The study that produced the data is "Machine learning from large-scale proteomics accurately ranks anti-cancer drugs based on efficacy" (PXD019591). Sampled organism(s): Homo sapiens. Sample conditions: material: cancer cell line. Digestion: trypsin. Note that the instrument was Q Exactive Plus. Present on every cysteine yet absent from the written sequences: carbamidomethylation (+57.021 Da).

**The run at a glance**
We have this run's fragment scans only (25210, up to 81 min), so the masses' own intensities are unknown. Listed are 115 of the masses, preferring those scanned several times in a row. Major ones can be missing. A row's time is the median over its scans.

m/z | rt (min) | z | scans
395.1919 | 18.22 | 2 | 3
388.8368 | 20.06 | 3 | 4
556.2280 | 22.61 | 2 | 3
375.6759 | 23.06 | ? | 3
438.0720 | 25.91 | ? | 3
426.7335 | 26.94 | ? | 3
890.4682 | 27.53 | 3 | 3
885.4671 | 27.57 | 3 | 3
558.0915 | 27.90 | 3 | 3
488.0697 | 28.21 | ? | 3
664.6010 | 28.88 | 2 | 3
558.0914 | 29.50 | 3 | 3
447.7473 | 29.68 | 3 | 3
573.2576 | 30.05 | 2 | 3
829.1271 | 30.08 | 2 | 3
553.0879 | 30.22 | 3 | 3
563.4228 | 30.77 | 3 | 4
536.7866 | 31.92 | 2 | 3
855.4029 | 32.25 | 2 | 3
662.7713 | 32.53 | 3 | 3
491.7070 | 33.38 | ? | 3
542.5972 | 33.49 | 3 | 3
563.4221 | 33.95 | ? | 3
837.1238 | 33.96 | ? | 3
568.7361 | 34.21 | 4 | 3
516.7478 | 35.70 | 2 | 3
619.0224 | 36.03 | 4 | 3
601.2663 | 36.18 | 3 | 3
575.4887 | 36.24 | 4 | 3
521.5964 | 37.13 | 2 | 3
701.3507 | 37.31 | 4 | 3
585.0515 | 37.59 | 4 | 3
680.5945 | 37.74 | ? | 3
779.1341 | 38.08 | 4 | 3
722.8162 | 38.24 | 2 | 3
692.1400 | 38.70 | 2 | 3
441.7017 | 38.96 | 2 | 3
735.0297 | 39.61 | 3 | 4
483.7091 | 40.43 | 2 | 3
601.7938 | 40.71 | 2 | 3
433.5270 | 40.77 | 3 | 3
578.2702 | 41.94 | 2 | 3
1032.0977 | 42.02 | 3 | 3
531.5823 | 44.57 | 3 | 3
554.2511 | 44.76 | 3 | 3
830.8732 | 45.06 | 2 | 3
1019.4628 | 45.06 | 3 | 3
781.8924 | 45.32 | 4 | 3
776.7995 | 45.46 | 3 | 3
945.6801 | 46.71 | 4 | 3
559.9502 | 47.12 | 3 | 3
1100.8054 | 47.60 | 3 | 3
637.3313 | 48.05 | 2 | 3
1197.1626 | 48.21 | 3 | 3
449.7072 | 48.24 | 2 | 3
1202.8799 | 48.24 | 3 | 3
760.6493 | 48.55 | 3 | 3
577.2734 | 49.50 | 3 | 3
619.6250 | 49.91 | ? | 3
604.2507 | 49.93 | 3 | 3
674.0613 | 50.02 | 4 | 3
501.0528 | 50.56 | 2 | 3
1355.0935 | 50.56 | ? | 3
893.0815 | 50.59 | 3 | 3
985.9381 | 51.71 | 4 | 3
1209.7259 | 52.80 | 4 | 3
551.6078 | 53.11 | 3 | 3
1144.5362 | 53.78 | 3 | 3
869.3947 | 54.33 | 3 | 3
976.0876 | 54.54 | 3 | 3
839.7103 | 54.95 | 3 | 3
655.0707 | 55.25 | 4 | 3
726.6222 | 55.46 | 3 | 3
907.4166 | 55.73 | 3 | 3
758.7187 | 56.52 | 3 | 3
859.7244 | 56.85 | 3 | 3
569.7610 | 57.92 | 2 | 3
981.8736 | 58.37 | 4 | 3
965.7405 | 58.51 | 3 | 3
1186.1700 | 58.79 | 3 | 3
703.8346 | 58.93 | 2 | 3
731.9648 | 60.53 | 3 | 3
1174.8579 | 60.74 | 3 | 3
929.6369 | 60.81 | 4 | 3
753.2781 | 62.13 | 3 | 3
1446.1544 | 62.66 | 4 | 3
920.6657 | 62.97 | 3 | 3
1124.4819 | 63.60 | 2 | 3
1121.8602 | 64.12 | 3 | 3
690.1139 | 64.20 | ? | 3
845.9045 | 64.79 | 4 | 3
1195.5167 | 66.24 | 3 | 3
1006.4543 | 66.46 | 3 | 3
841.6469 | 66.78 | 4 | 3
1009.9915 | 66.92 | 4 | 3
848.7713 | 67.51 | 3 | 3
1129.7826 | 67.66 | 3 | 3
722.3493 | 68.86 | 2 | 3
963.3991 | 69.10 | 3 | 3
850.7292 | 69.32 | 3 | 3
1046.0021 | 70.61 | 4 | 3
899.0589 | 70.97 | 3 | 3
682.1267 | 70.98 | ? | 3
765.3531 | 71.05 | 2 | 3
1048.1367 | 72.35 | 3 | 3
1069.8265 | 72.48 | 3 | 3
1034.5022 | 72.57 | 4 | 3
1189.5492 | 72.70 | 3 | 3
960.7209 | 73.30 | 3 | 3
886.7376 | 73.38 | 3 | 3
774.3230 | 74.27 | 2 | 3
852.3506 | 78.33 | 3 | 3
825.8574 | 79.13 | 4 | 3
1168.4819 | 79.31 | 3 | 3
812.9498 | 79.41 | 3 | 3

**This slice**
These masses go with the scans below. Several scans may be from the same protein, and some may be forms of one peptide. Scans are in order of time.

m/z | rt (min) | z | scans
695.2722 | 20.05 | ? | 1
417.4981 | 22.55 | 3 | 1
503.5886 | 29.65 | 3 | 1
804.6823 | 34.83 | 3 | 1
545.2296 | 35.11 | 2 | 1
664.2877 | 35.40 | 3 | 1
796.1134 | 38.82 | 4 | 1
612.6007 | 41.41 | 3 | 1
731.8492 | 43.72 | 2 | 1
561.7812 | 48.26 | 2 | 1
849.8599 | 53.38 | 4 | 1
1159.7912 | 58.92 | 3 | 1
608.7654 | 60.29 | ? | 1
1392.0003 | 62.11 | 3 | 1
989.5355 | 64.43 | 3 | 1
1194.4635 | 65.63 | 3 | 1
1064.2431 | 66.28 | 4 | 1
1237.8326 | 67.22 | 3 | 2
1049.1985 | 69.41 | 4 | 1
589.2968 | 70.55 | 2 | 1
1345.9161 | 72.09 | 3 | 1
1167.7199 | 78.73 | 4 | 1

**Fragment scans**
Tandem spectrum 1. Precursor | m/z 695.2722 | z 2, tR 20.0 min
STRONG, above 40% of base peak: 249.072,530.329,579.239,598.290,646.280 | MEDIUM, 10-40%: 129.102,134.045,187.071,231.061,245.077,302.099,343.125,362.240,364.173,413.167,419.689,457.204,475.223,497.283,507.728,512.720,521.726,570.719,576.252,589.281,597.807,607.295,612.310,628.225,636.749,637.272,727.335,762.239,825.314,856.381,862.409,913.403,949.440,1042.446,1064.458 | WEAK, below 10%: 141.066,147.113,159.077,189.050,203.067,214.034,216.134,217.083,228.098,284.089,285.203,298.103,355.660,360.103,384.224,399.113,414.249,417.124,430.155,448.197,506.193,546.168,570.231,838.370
Peptide: S(ph)ASDSGCDPASKK (prob. 0.90) / SAS(ph)DSGCDPASKK (prob. 0.10)
Positional isomers that this scan does not fully resolve.
Source protein: Lysine-specific demethylase 3B (KDM3B, Q7LBC6)
Ions assigned for the first candidate: y1 at 147.113; y3 at 362.240; y5 at 530.329; y8 at 862.409; y9 at 949.440; y9²⁺ at 475.223; y10 at 1064.458; y11²⁺ at 576.252; y1-H2O at 129.102; b2-H3PO4 at 141.066; b3-H3PO4 at 228.098; b4-H3PO4 at 343.125; b5-H3PO4 at 430.155; b8-H3PO4 at 762.239; precursor-H3PO4²⁺ at 646.280; int. PASK at 384.224

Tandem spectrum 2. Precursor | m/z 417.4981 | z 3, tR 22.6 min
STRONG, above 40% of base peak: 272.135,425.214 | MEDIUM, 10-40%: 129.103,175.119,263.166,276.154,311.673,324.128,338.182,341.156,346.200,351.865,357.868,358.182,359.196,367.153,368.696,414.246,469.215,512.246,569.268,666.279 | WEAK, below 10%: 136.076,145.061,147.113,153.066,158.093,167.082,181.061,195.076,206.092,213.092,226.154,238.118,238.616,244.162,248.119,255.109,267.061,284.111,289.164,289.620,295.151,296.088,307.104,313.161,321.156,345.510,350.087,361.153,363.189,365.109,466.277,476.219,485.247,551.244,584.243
Peptide: RDS(ph)QDGSSYR (prob. 0.99)
Source protein: LIM and SH3 domain protein 1 (LASP1, Q14847)
Ions assigned: y1 at 175.119; y2 at 338.182; y3 at 425.214; y4 at 512.246; y5 at 569.268; b2 at 272.135; y1-NH3 at 158.093; y2-NH3 at 321.156; y6-H2O at 666.279; b2-NH3 at 255.109; b3-H3PO4 at 341.156; b4-H3PO4 at 469.215; b5-H3PO4 at 584.243; int. GS at 145.061; imm. Y at 136.076

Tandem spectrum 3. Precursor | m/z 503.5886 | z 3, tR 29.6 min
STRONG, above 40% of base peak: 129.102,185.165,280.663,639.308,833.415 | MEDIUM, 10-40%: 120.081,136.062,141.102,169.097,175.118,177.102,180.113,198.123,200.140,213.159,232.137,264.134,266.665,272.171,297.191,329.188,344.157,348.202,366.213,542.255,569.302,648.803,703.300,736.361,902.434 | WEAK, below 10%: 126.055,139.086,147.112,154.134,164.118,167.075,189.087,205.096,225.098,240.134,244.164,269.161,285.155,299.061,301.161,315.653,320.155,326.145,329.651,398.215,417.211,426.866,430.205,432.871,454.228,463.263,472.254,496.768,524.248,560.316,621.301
Peptide: VIPAKS(ph)PPPPTHST (prob. 0.99)
Source protein: Myocyte-specific enhancer factor 2D (MEF2D, Q14814)
Ions assigned: y3 at 344.157; y5 at 542.255; y6 at 639.308; y6²⁺ at 320.155; y7 at 736.361; y8 at 833.415; y8²⁺ at 417.211; y12²⁺ at 648.803; y12³⁺ at 432.871; b2 at 213.159; y2-H2O at 189.087; y3-H2O at 326.145; y5-H2O at 524.248; y6-H2O at 621.301; y9-H3PO4 at 902.434; a2 at 185.165; int. PA-CO at 141.102; int. PA at 169.097; int. AK at 200.140; int. HS at 225.098; int. PAK at 297.191

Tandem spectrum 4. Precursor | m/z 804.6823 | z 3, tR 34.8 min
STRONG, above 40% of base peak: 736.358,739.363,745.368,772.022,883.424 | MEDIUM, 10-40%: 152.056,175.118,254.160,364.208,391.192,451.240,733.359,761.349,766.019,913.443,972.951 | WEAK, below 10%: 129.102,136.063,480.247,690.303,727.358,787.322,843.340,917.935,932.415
Peptide: RPQS(ph)PGAS(ph)PSQAERLPSDSER (prob. 0.90)
Source protein: Msx2-interacting protein (SPEN, Q96T58)
Ions assigned: y1 at 175.118; y3 at 391.192; y6 at 690.303; y8²⁺ at 480.247; y13²⁺ at 736.358; y17²⁺ at 932.415; b2 at 254.160; y13-H2O²⁺ at 727.358; y17-H3PO4²⁺ at 883.424; b3-H2O at 364.208; b4-H3PO4 at 451.240; b8-H3PO4 at 843.340; precursor-H3PO4³⁺ at 772.022

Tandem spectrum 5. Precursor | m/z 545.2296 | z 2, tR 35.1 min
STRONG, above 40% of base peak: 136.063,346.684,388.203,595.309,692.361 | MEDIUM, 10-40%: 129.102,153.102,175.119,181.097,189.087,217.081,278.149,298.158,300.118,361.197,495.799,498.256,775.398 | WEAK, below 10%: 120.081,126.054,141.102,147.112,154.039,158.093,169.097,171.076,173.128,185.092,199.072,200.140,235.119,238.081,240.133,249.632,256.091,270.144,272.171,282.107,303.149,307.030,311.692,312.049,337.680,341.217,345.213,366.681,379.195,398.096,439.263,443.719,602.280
Peptide: SET(ph)PPHWR (prob. 0.99)
Source protein: Peptidyl-prolyl cis-trans isomerase G (PPIG, Q13427)
Ions assigned: y1 at 175.119; y2 at 361.197; y3 at 498.256; y4 at 595.309; y4²⁺ at 298.158; y5 at 692.361; y5²⁺ at 346.684; b2 at 217.081; b3 at 398.096; y1-NH3 at 158.093; y6-H3PO4 at 775.398; y6-H3PO4²⁺ at 388.203; b2-H2O at 199.072; b3-H3PO4 at 300.118; a2 at 189.087; int. PH at 235.119

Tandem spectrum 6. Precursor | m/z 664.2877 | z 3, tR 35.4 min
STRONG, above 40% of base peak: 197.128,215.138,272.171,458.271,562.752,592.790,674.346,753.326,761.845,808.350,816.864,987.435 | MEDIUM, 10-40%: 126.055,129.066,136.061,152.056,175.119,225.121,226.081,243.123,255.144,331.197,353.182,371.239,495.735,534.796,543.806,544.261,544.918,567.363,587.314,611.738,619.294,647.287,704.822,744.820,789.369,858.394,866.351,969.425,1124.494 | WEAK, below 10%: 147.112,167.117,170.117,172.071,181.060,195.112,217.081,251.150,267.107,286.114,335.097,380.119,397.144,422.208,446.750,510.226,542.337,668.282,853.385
Peptide: EIQNGNLHES(ph)DSESVPR (prob. 0.99)
Source protein: Kinectin (KTN1, Q86UP2)
Ions assigned: y1 at 175.119; y2 at 272.171; y3 at 371.239; y4 at 458.271; y5 at 587.314; y6 at 674.346; y7 at 789.369; y10²⁺ at 611.738; y11²⁺ at 668.282; y2-NH3 at 255.144; y8-H3PO4 at 858.394; y9-H3PO4 at 987.435; y10-H3PO4 at 1124.494; y10-H3PO4²⁺ at 562.752; y11-H3PO4²⁺ at 619.294; y13-H3PO4²⁺ at 704.822; y14-H3PO4²⁺ at 761.845; y15-NH3²⁺ at 866.351; b2-H2O at 225.121; b3-H2O at 353.182; a2 at 215.138; int. NG at 172.071; int. VP at 197.128; int. SE at 217.081; int. LH at 251.150; int. HE at 267.107; int. NGN at 286.114

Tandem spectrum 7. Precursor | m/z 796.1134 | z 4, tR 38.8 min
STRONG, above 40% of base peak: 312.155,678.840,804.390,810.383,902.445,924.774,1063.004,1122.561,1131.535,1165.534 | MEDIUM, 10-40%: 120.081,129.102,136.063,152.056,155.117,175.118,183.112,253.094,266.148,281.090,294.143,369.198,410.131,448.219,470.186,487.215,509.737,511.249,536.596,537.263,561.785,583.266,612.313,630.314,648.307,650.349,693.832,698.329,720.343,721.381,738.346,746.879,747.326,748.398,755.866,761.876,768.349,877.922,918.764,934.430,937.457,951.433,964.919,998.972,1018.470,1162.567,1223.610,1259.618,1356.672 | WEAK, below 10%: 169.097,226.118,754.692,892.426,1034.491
Peptide: S(ph)LEPAENVHGAGGGAFPASQTPSKPASADGHR isolated at M+1 (prob. 0.55) / another sequence or form (prob. 0.45)
Source protein: Proto-oncogene tyrosine-protein kinase Src (SRC, P12931), if the peptide is right
Ions assigned: y1 at 175.118; y3 at 369.198; y8 at 810.383; y11 at 1122.561; y11²⁺ at 561.785; y12 at 1223.610; y12²⁺ at 612.313; b2 at 281.090; b3 at 410.131; b2-H3PO4 at 183.112; b3-H3PO4 at 312.155; a2 at 253.094; int. PAENV at 511.249; int. PAENVH at 648.307; imm. F at 120.081

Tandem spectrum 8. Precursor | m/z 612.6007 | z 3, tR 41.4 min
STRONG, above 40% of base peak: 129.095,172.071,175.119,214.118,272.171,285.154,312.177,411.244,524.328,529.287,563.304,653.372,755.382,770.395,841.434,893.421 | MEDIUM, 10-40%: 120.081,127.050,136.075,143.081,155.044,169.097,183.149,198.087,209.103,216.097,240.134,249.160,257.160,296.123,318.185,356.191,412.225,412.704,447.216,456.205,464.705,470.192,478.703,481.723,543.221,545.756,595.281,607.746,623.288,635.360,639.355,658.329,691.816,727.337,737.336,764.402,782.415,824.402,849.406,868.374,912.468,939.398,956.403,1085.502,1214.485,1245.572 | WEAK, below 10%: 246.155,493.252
Peptide: GNLAHCYS(ph)AEELVHR (prob. 0.99)
Source protein: Homeobox protein Hox-A11 (HOXA11, P31270)
Ions assigned: y1 at 175.119; y2 at 312.177; y3 at 411.244; y4 at 524.328; y5 at 653.372; y6 at 782.415; b2 at 172.071; b3 at 285.154; b4 at 356.191; b5 at 493.252; y5-H2O at 635.360; y5-H2O²⁺ at 318.185; y6-H2O at 764.402; y10-H3PO4 at 1245.572; y10-H3PO4²⁺ at 623.288; y11-H3PO4²⁺ at 691.816; y12-H3PO4²⁺ at 727.337; b2-NH3 at 155.044; b9-H3PO4 at 956.403; b9-H3PO4²⁺ at 478.703; b10-H3PO4²⁺ at 543.221; b11-H3PO4 at 1214.485; b11-H3PO4²⁺ at 607.746; a3 at 257.160; imm. Y at 136.075

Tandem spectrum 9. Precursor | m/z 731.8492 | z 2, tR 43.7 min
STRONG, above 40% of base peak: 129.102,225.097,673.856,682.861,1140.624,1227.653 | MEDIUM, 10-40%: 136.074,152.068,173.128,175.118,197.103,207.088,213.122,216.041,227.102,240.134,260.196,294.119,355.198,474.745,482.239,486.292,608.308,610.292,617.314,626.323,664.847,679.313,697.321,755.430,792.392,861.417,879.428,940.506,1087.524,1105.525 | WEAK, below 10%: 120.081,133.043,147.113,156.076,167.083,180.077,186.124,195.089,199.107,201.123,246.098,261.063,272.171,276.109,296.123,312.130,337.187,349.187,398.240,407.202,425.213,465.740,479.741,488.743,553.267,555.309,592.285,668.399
Peptide: HSSLGQSLS(ph)PEKI (prob. 0.98)
Source protein: Retroelement silencing factor 1 (RESF1, Q9HCM1)
Ions assigned: y2 at 260.196; y4 at 486.292; b2 at 225.097; b3 at 312.130; b4 at 425.213; b5 at 482.239; b6 at 610.292; b7 at 697.321; y5-H3PO4 at 555.309; y6-H3PO4 at 668.399; y7-H3PO4 at 755.430; y9-H3PO4 at 940.506; y11-H3PO4 at 1140.624; y12-H3PO4 at 1227.653; b2-H2O at 207.088; b3-H2O at 294.119; b4-H2O at 407.202; b6-H2O at 592.285; b7-H2O at 679.313; b8-H2O at 792.392; b9-H3PO4 at 879.428; b10-H3PO4²⁺ at 488.743; b11-H3PO4 at 1105.525; b11-H3PO4²⁺ at 553.267; b12-H3PO4²⁺ at 617.314; a2 at 197.103; precursor-H3PO4²⁺ at 682.861; int. SL-CO at 173.128; int. PE-CO at 199.107; int. SL at 201.123; int. PE at 227.102; int. PEK-H2O at 337.187; int. PEK at 355.198

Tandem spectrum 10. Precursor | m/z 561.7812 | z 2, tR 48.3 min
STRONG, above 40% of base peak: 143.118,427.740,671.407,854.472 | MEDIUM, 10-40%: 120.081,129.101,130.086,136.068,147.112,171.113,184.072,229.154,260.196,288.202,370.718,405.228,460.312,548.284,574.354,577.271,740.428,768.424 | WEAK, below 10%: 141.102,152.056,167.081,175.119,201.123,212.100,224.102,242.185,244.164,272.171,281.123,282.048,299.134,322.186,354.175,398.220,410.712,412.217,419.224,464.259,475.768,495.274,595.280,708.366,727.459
Peptide: GLNS(ph)PNSILK (prob. 0.99)
Source protein: Dual specificity protein kinase TTK (TTK, P33981)
Ions assigned: y1 at 147.112; y2 at 260.196; y4 at 460.312; y5 at 574.354; y6 at 671.407; b2 at 171.113; y1-H2O at 129.101; y1-NH3 at 130.086; y2-H2O at 242.185; y7-H3PO4 at 740.428; y7-H3PO4²⁺ at 370.718; y8-H3PO4 at 854.472; y8-H3PO4²⁺ at 427.740; b4-H3PO4 at 354.175; a2 at 143.118; int. SI at 201.123; int. PN at 212.100; int. PNS-H2O at 281.123; int. NS(ph) at 282.048; int. PNS at 299.134; int. PNSI at 412.217

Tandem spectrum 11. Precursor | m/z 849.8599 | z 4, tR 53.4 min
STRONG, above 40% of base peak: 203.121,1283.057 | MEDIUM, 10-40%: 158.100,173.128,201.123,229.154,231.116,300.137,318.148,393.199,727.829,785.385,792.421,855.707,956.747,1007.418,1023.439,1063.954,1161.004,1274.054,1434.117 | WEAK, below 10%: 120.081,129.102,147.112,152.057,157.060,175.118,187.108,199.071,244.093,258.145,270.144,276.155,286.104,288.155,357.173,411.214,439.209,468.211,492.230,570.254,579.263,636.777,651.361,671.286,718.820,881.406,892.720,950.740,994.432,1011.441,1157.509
Peptide: MVSISSEPFGHLVDDDDIS(ph)DQEDHRSEEK (prob. 0.99)
Source protein: EARP and GARP complex-interacting protein 1 (EIPR1, Q53HC9)
Ions assigned: y1 at 147.112; y2 at 276.155; y4 at 492.230; y6 at 785.385; y6²⁺ at 393.199; y9 at 1157.509; y9²⁺ at 579.263; y10²⁺ at 636.777; b2 at 231.116; b3 at 318.148; y1-H2O at 129.102; y2-H2O at 258.145; y8-H2O at 1011.441; y9-H2O²⁺ at 570.254; y11-H3PO4²⁺ at 671.286; y12-H3PO4²⁺ at 727.829; y17-H3PO4²⁺ at 1007.418; y18-H3PO4²⁺ at 1063.954; y20-H3PO4²⁺ at 1161.004; y22-H3PO4²⁺ at 1283.057; b3-H2O at 300.137; a2 at 203.121; int. SI-CO at 173.128; int. VS at 187.108; int. SI at 201.123; int. DQ at 244.093; int. SIS-H2O at 270.144; int. SIS at 288.155; int. PFGH at 439.209; int. PFGHLV at 651.361; imm. F at 120.081

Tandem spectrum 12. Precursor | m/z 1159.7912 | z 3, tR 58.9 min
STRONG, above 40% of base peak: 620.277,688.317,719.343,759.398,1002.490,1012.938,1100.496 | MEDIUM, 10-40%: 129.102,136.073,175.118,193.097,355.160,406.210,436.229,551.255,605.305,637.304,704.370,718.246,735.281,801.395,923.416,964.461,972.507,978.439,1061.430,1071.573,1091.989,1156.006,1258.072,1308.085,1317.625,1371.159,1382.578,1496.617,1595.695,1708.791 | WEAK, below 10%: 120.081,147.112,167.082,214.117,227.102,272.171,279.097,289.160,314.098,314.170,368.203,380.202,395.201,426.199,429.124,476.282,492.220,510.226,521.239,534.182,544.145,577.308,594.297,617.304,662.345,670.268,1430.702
Peptide: GYDS(ph)EDDTWEPEQHLVNCEEYIHDFNR (prob. 0.80) / GYDSEDDT(ph)WEPEQHLVNCEEYIHDFNR (prob. 0.10) / GY(ph)DSEDDTWEPEQHLVNCEEYIHDFNR (prob. 0.05)
Positional isomers that this scan does not fully resolve.
Source protein: Chromodomain Y-like protein (CDYL, Q9Y232)
Ions assigned for the first candidate: y1 at 175.118; y2 at 289.160; y3 at 436.229; y4 at 551.255; y5 at 688.317; y6 at 801.395; y7 at 964.461; y10 at 1382.578; y11 at 1496.617; y12 at 1595.695; y13 at 1708.791; y14²⁺ at 923.416; y17²⁺ at 1100.496; y15-H2O²⁺ at 978.439; y17-NH3²⁺ at 1091.989; y18-H2O²⁺ at 1156.006; b5-H3PO4 at 534.182; a2 at 193.097; int. VN at 214.117; int. EP at 227.102; int. YD at 279.097; int. PEQ at 355.160; int. PEQH at 492.220; int. PEQHL at 605.305; int. PEQHLV at 704.370; imm. F at 120.081; imm. Y at 136.073

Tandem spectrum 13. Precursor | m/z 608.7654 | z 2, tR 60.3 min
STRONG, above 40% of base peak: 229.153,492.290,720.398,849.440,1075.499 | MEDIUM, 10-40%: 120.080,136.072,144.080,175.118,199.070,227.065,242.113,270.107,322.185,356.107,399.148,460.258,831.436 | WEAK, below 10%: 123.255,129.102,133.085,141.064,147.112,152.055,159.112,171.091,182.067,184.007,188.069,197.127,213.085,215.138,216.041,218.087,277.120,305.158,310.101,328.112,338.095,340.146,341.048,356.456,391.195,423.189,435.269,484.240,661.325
Peptide: AS(ph)EELDGLFR (prob. 0.99)
Source protein: Myocyte-specific enhancer factor 2D (MEF2D, Q14814)
Ions assigned: y1 at 175.118; y2 at 322.185; y3 at 435.269; y4 at 492.290; y6 at 720.398; y7 at 849.440; y2-NH3 at 305.158; y7-H2O at 831.436; b2-H3PO4 at 141.064; b3-H3PO4 at 270.107; b4-H3PO4 at 399.148; imm. F at 120.080

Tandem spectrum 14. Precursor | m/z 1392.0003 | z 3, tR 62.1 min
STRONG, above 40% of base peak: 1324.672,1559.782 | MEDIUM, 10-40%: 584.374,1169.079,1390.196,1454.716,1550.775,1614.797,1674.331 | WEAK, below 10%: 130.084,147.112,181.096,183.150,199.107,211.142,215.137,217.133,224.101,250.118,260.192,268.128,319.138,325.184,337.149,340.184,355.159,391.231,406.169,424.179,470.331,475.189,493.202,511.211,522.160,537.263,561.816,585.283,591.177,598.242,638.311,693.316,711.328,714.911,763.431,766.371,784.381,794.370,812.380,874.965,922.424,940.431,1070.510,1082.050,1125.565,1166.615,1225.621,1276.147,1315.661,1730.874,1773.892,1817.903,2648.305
Peptide: SSS(ph)PTSSLTQPIEMPTLSSSPTEERPTVGPGQQDNPLLK (prob. 0.60) / SS(ph)SPTSSLTQPIEMPTLSSSPTEERPTVGPGQQDNPLLK (prob. 0.15) / S(ph)SSPTSSLTQPIEMPTLSSSPTEERPTVGPGQQDNPLLK (prob. 0.05) / another sequence or form (prob. 0.20)
Positional isomers that this scan does not fully resolve.
Source protein: Lysine-specific demethylase 3B (KDM3B, Q7LBC6)
Ions assigned for the first candidate: y1 at 147.112; y2 at 260.192; y4 at 470.331; y5 at 584.374; y11 at 1166.615; y16²⁺ at 874.965; y20²⁺ at 1082.050; y21²⁺ at 1125.565; y22²⁺ at 1169.079; y23²⁺ at 1225.621; y24²⁺ at 1276.147; y25²⁺ at 1324.672; y26²⁺ at 1390.196; y27²⁺ at 1454.716; y29²⁺ at 1559.782; y31²⁺ at 1674.331; y32²⁺ at 1730.874; y34²⁺ at 1817.903; y1-NH3 at 130.084; y25-H2O²⁺ at 1315.661; y29-H2O²⁺ at 1550.775; y30-H2O²⁺ at 1614.797; b5-H2O at 522.160; int. PT-H2O at 181.096; int. PI-CO at 183.150; int. PT at 199.107; int. PI at 211.142; int. LT at 215.137; int. NPL at 325.184; int. PIE at 340.184

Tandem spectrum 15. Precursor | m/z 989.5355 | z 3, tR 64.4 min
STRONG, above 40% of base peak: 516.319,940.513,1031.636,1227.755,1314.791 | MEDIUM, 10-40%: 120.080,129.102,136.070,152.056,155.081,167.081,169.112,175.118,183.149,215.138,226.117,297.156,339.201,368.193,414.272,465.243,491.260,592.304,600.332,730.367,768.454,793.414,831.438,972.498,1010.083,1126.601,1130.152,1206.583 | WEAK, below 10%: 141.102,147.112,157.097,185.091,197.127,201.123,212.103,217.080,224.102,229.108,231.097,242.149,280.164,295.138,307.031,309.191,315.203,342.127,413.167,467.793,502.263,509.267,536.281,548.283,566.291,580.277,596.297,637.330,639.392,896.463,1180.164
Peptide: TS(ph)PLQTPAAPGAAAGPALSPVPPVVHLTLR (prob. 0.55) / TSPLQT(ph)PAAPGAAAGPALSPVPPVVHLTLR (prob. 0.20) / T(ph)SPLQTPAAPGAAAGPALSPVPPVVHLTLR (prob. 0.15)
Positional isomers that this scan does not fully resolve.
Source protein: Apoptosis regulator Bcl-2 (BCL2, P10415)
Ions assigned for the first candidate: y1 at 175.118; y5 at 639.392; y8²⁺ at 467.793; y9 at 1031.636; y9²⁺ at 516.319; y11 at 1227.755; y12 at 1314.791; y24²⁺ at 1130.152; b5-H3PO4 at 509.267; int. APG at 226.117; int. AAPG at 297.156; int. PLQ at 339.201; int. PGAAA at 368.193; int. PAAPGA at 465.243

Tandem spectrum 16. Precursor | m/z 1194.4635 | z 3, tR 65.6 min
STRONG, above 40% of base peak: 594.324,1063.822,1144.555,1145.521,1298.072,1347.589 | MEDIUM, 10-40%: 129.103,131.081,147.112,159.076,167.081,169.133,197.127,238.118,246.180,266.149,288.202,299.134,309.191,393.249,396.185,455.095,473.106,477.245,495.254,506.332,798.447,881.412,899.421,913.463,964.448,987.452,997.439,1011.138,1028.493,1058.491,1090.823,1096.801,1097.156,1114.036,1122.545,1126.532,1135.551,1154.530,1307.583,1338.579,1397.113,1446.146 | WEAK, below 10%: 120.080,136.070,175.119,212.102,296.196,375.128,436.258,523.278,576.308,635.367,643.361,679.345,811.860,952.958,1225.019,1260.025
Peptide: SAAS(ph)PVVSSMPERASES(ph)S(ph)S(ph)EEKDDYEIFVK (prob. 0.10) / SAAS(ph)PVVSSMPERAS(ph)ES(ph)S(ph)SEEKDDYEIFVK (prob. 0.10) / SAAS(ph)PVVSSMPERAS(ph)ESS(ph)S(ph)EEKDDYEIFVK (prob. 0.10) / SAAS(ph)PVVSSMPERAS(ph)ES(ph)SS(ph)EEKDDYEIFVK (prob. 0.10) / another sequence or form (prob. 0.60)
Positional isomers that this scan does not fully resolve.
Source protein: Protein SON (SON, P18583), if the peptide is right
Ions assigned for the first candidate: y1 at 147.112; y2 at 246.180; y3 at 393.249; y3²⁺ at 197.127; y4 at 506.332; y7 at 913.463; y8 at 1028.493; b2 at 159.076; y1-H2O at 129.103; b3-H2O at 212.102; b4-H3PO4 at 299.134; b5-H3PO4 at 396.185; b6-H3PO4 at 495.254; b7-H3PO4 at 594.324; b10-H3PO4 at 899.421; a2 at 131.081; int. PVV at 296.196; imm. F at 120.080

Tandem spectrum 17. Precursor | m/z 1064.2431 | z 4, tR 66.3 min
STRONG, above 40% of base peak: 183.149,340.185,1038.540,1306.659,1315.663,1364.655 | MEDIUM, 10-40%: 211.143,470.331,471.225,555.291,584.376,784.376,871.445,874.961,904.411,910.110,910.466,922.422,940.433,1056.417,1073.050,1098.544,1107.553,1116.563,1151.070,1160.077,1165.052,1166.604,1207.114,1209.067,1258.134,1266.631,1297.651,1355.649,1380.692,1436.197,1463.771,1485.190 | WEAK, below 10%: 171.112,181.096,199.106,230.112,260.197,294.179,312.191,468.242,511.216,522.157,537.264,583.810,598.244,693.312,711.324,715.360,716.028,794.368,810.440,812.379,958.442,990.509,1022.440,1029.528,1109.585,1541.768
Peptide: SSS(ph)PTSSLTQPIEMPTLSSS(ph)PTEERPTVGPGQQDNPLLK (prob. 0.50) / SS(ph)SPTSSLTQPIEMPTLSSS(ph)PTEERPTVGPGQQDNPLLK (prob. 0.10) / S(ph)SSPTSSLTQPIEMPTLSSS(ph)PTEERPTVGPGQQDNPLLK (prob. 0.10) / another sequence or form (prob. 0.30)
Positional isomers that this scan does not fully resolve.
Source protein: Lysine-specific demethylase 3B (KDM3B, Q7LBC6), if the peptide is right
Ions assigned for the first candidate: y2 at 260.197; y4 at 470.331; y5 at 584.376; y10 at 1109.585; y10²⁺ at 555.291; y11 at 1166.604; y11²⁺ at 583.810; y14 at 1463.771; y15²⁺ at 810.440; y16²⁺ at 874.961; y19²⁺ at 1038.540; y22²⁺ at 1209.067; y25²⁺ at 1364.655; y25³⁺ at 910.110; b10 at 1056.417; y19-H2O²⁺ at 1029.528; y20-H3PO4²⁺ at 1073.050; y21-H3PO4²⁺ at 1116.563; y22-H3PO4²⁺ at 1160.077; y25-H3PO4²⁺ at 1315.663; y25-H2O²⁺ at 1355.649; b5-H2O at 522.157; b10-H3PO4 at 958.442; int. PT-CO at 171.112; int. PT-H2O at 181.096; int. PI-CO at 183.149; int. PT at 199.106; int. PI at 211.143; int. TQ at 230.112; int. PTL-H2O at 294.179; int. PTL at 312.191; int. PIE at 340.185; int. QPIE at 468.242; int. PIEM at 471.225

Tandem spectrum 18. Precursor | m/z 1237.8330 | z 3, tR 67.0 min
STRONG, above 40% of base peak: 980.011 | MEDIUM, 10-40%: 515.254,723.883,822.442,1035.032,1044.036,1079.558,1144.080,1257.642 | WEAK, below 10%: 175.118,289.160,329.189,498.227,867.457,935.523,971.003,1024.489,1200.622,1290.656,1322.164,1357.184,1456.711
Peptide: S(ph)AS(ph)S(ph)ES(ph)EAENLEAQPQSTVRPEEIPPIPENR (prob. 0.95)
Source protein: Peptidyl-prolyl cis-trans isomerase G (PPIG, Q13427)
Ions assigned: y1 at 175.118; y2 at 289.160; y4 at 515.254; y7 at 822.442; y8 at 935.523; y11 at 1290.656; y12²⁺ at 723.883; y15²⁺ at 867.457; y17²⁺ at 980.011; y18²⁺ at 1044.036; y19²⁺ at 1079.558; y20²⁺ at 1144.080; y21²⁺ at 1200.622; y22²⁺ at 1257.642; y23²⁺ at 1322.164; y4-NH3 at 498.227; y17-H2O²⁺ at 971.003; y18-H2O²⁺ at 1035.032; y26-H3PO4²⁺ at 1456.711

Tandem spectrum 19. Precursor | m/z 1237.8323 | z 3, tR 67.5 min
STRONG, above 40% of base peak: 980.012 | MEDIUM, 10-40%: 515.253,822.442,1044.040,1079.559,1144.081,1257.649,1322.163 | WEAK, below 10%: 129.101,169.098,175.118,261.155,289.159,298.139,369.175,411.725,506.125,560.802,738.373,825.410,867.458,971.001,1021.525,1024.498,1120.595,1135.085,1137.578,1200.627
Same precursor as scan 18. Shared peaks include scan 18's y15²⁺, y17²⁺, y18²⁺, y19²⁺, y20²⁺, y21²⁺, y22²⁺ and y23²⁺.
Peptide: S(ph)AS(ph)S(ph)ES(ph)EAENLEAQPQSTVRPEEIPPIPENR (prob. 0.85) / another sequence or form (prob. 0.15)
Source protein: Peptidyl-prolyl cis-trans isomerase G (PPIG, Q13427)
Ions assigned: y1 at 175.118; y2 at 289.159; y4 at 515.253; y7 at 822.442; y7²⁺ at 411.725; y15²⁺ at 867.458; y17²⁺ at 980.012; y18²⁺ at 1044.040; y19²⁺ at 1079.559; y20²⁺ at 1144.081; y21²⁺ at 1200.627; y22²⁺ at 1257.649; y23²⁺ at 1322.163; y17-H2O²⁺ at 971.001; y20-H2O²⁺ at 1135.085

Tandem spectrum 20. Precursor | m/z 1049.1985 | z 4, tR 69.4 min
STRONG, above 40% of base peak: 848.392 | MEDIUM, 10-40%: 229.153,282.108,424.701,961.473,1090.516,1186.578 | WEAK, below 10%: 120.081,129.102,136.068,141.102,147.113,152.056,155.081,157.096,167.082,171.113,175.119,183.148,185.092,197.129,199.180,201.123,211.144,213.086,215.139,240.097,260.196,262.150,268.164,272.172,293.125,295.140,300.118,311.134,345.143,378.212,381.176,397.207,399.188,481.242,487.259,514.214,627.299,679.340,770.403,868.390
Peptide: DPSVDITQDLVDESEEERFDDM(ox)SS(ph)PGLELPSCELSR isolated at M+1 (prob. 0.55) / DPSVDITQDLVDES(ph)EEERFDDM(ox)SSPGLELPSCELSR isolated at M+1 (prob. 0.15) / DPSVDITQDLVDESEEERFDDM(ox)S(ph)SPGLELPSCELSR isolated at M+1 (prob. 0.10) / DPSVDIT(ph)QDLVDESEEERFDDM(ox)SSPGLELPSCELSR isolated at M+1 (prob. 0.05)
Positional isomers that this scan does not fully resolve.
Source protein: Serine/threonine-protein phosphatase 4 regulatory subunit 3A (PPP4R3A, Q6IN85)
Ions assigned for the first candidate: y1 at 175.119; y2 at 262.150; y7 at 848.392; y7²⁺ at 424.701; y8 at 961.473; y8²⁺ at 481.242; y9 at 1090.516; y12²⁺ at 679.340; b2 at 213.086; b3 at 300.118; b4 at 399.188; b5 at 514.214; b6 at 627.299; y10-NH3 at 1186.578; b3-H2O at 282.108; b4-H2O at 381.176; a2 at 185.092; int. PG at 155.081; int. GL at 171.113; int. LP-CO at 183.148; int. IT-H2O at 197.129; int. LS at 201.123; int. LP at 211.144; int. IT at 215.139; int. PGL at 268.164; int. PGLE at 397.207; imm. F at 120.081

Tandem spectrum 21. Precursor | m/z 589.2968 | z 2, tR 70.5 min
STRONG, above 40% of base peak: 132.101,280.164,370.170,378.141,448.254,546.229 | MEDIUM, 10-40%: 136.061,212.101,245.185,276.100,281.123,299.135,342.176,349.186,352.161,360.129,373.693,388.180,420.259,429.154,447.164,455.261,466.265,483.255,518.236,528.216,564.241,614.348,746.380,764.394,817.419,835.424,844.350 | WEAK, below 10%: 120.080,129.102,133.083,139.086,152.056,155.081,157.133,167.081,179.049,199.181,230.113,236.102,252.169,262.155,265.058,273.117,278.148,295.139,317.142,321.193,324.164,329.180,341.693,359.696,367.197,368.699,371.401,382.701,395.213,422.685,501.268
Peptide: S(ph)PISVPGGSALI (prob. 0.99)
Source protein: Host cell factor 1 (HCFC1, P51610)
Ions assigned: y1 at 132.101; y2 at 245.185; y7 at 614.348; b2 at 265.058; b3 at 378.141; b5 at 564.241; b2-H3PO4 at 167.081; b3-H3PO4 at 280.164; b3-H2O at 360.129; b4-H3PO4 at 367.197; b4-H2O at 447.164; b5-H3PO4 at 466.265; b5-H2O at 546.229; b9-H3PO4 at 764.394; b9-H2O at 844.350; b10-H3PO4 at 835.424; int. PG at 155.081; int. PGG at 212.101; int. GGSA at 273.117; int. PGGS at 299.135; int. GSAL at 329.180; int. PGGSA at 370.170; int. PGGSAL at 483.255

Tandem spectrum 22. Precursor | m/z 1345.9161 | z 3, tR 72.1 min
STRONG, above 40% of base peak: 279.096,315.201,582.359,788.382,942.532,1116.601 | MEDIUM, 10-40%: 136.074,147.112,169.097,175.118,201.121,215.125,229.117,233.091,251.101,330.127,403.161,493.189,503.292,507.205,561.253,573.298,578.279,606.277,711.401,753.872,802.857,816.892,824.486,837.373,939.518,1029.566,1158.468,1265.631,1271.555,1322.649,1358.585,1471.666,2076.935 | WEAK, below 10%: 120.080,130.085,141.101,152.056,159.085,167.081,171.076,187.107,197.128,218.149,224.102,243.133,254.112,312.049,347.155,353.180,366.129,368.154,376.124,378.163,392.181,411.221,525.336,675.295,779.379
Peptide: YDVDLSLTTQDTEHDMVISTS(ph)PSGGS(ph)EADIEGPLPAK (prob. 0.75) / YDVDLSLTTQDTEHDMVIS(ph)TSPSGGS(ph)EADIEGPLPAK (prob. 0.05) / another sequence or form (prob. 0.20)
Positional isomers that this scan does not fully resolve.
Source protein: Protein SON (SON, P18583), if the peptide is right
Ions assigned for the first candidate: y1 at 147.112; y2 at 218.149; y3 at 315.201; y5 at 525.336; y6 at 582.359; y7 at 711.401; y8 at 824.486; y9 at 939.518; y16²⁺ at 802.857; b2 at 279.096; b3 at 378.163; b4 at 493.189; b5 at 606.277; b18 at 2076.935; y1-NH3 at 130.085; y2-NH3 at 201.121; y13-H3PO4 at 1265.631; y14-H3PO4 at 1322.649; y16-H3PO4²⁺ at 753.872; y17-H3PO4²⁺ at 837.373; b6-H2O at 675.295; b7-H2O at 788.382; a2 at 251.101; a5 at 578.279; int. PA-CO at 141.101; int. PA at 169.097; int. DL at 229.117; int. IE at 243.133; int. DVD at 330.127; int. TEH at 368.154; imm. Y at 136.074

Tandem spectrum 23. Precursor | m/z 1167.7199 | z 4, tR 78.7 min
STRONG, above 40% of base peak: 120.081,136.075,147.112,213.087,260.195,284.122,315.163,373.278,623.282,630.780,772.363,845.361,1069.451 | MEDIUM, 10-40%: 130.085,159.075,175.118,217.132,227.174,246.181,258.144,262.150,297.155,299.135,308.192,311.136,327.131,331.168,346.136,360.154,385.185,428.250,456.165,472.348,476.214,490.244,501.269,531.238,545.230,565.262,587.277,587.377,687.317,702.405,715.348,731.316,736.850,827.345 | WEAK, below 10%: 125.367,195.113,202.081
Peptide: SAVDGTAENPFLDNPDAFYYFPDSGFFCEENS(ph)S(ph)DDDVILK (prob. 0.35) / SAVDGTAENPFLDNPDAFYYFPDS(ph)GFFCEENSS(ph)DDDVILK (prob. 0.15) / SAVDGTAENPFLDNPDAFY(ph)YFPDSGFFCEENSS(ph)DDDVILK (prob. 0.10) / SAVDGTAENPFLDNPDAFYY(ph)FPDSGFFCEENSS(ph)DDDVILK (prob. 0.10) / another sequence or form (prob. 0.30)
Positional isomers that this scan does not fully resolve.
Source protein: Pleckstrin (PLEK, P08567), if the peptide is right
Ions assigned for the first candidate: y1 at 147.112; y2 at 260.195; y3 at 373.278; y4 at 472.348; y5 at 587.377; y6 at 702.405; b2 at 159.075; b3 at 258.144; b6 at 531.238; b8 at 731.316; b9 at 845.361; y1-NH3 at 130.085; b9-H2O at 827.345; int. PD at 213.087; int. IL at 227.174; int. PDA at 284.122; int. YY-CO at 299.135; int. FY at 311.136; int. YY at 327.131; int. FPD at 360.154; int. PFLDN at 587.277; imm. F at 120.081; imm. Y at 136.075

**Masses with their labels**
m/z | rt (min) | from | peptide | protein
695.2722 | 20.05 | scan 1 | S(ph)ASDSGCDPASKK (site uncertain) | KDM3B
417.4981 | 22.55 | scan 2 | RDS(ph)QDGSSYR | LASP1
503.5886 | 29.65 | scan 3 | VIPAKS(ph)PPPPTHST | MEF2D
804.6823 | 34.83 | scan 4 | RPQS(ph)PGAS(ph)PSQAERLPSDSER | SPEN
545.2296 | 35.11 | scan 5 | SET(ph)PPHWR | PPIG
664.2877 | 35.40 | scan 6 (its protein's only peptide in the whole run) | EIQNGNLHES(ph)DSESVPR | KTN1 (rests on one peptide)
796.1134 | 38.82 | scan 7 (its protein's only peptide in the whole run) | S(ph)LEPAENVHGAGGGAFPASQTPSKPASADGHR isolated at M+1 (uncertain) | SRC, if the peptide is right (rests on one peptide)
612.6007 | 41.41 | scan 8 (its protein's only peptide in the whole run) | GNLAHCYS(ph)AEELVHR | HOXA11 (rests on one peptide)
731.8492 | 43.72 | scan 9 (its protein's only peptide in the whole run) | HSSLGQSLS(ph)PEKI | RESF1 (rests on one peptide)
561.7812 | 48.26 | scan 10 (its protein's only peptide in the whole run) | GLNS(ph)PNSILK | TTK (rests on one peptide)
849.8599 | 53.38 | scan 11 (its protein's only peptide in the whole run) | MVSISSEPFGHLVDDDDIS(ph)DQEDHRSEEK | EIPR1 (rests on one peptide)
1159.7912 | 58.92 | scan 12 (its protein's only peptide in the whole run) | GYDS(ph)EDDTWEPEQHLVNCEEYIHDFNR (site uncertain) | CDYL (rests on one peptide)
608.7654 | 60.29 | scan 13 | AS(ph)EELDGLFR | MEF2D
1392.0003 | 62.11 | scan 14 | SSS(ph)PTSSLTQPIEMPTLSSSPTEERPTVGPGQQDNPLLK (site uncertain) | KDM3B
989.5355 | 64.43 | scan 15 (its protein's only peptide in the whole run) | TS(ph)PLQTPAAPGAAAGPALSPVPPVVHLTLR (site uncertain) | BCL2 (rests on one peptide)
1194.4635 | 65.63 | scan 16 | SAAS(ph)PVVSSMPERASES(ph)S(ph)S(ph)EEKDDYEIFVK (only a guess) | SON, if the peptide is right
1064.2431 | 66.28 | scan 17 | SSS(ph)PTSSLTQPIEMPTLSSS(ph)PTEERPTVGPGQQDNPLLK (only a guess) | KDM3B, if the peptide is right
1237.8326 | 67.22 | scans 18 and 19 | S(ph)AS(ph)S(ph)ES(ph)EAENLEAQPQSTVRPEEIPPIPENR | PPIG
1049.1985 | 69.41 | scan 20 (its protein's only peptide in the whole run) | DPSVDITQDLVDESEEERFDDM(ox)SS(ph)PGLELPSCELSR isolated at M+1 (site uncertain) | PPP4R3A (rests on one peptide)
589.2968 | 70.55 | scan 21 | S(ph)PISVPGGSALI | HCFC1
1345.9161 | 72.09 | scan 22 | YDVDLSLTTQDTEHDMVISTS(ph)PSGGS(ph)EADIEGPLPAK (uncertain) | SON, if the peptide is right
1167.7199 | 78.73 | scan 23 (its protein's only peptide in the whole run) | SAVDGTAENPFLDNPDAFYYFPDSGFFCEENS(ph)S(ph)DDDVILK (only a guess) | PLEK, if the peptide is right (rests on one peptide)

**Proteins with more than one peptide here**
- Scans 1 and 14: 2 peptides of Lysine-specific demethylase 3B (KDM3B, Q7LBC6). These scans cover residues 289-301 and 725-763 of its 1761 residues. Scan 17 may belong here too.
- Scans 3 and 13: 2 peptides of Myocyte-specific enhancer factor 2D (MEF2D, Q14814). These scans cover residues 120-129 and 246-259 of its 521 residues.
- Scans 5, 18 and 19: 2 peptides of Peptidyl-prolyl cis-trans isomerase G (PPIG, Q13427). These scans cover residues 254-284 and 356-363 of its 754 residues.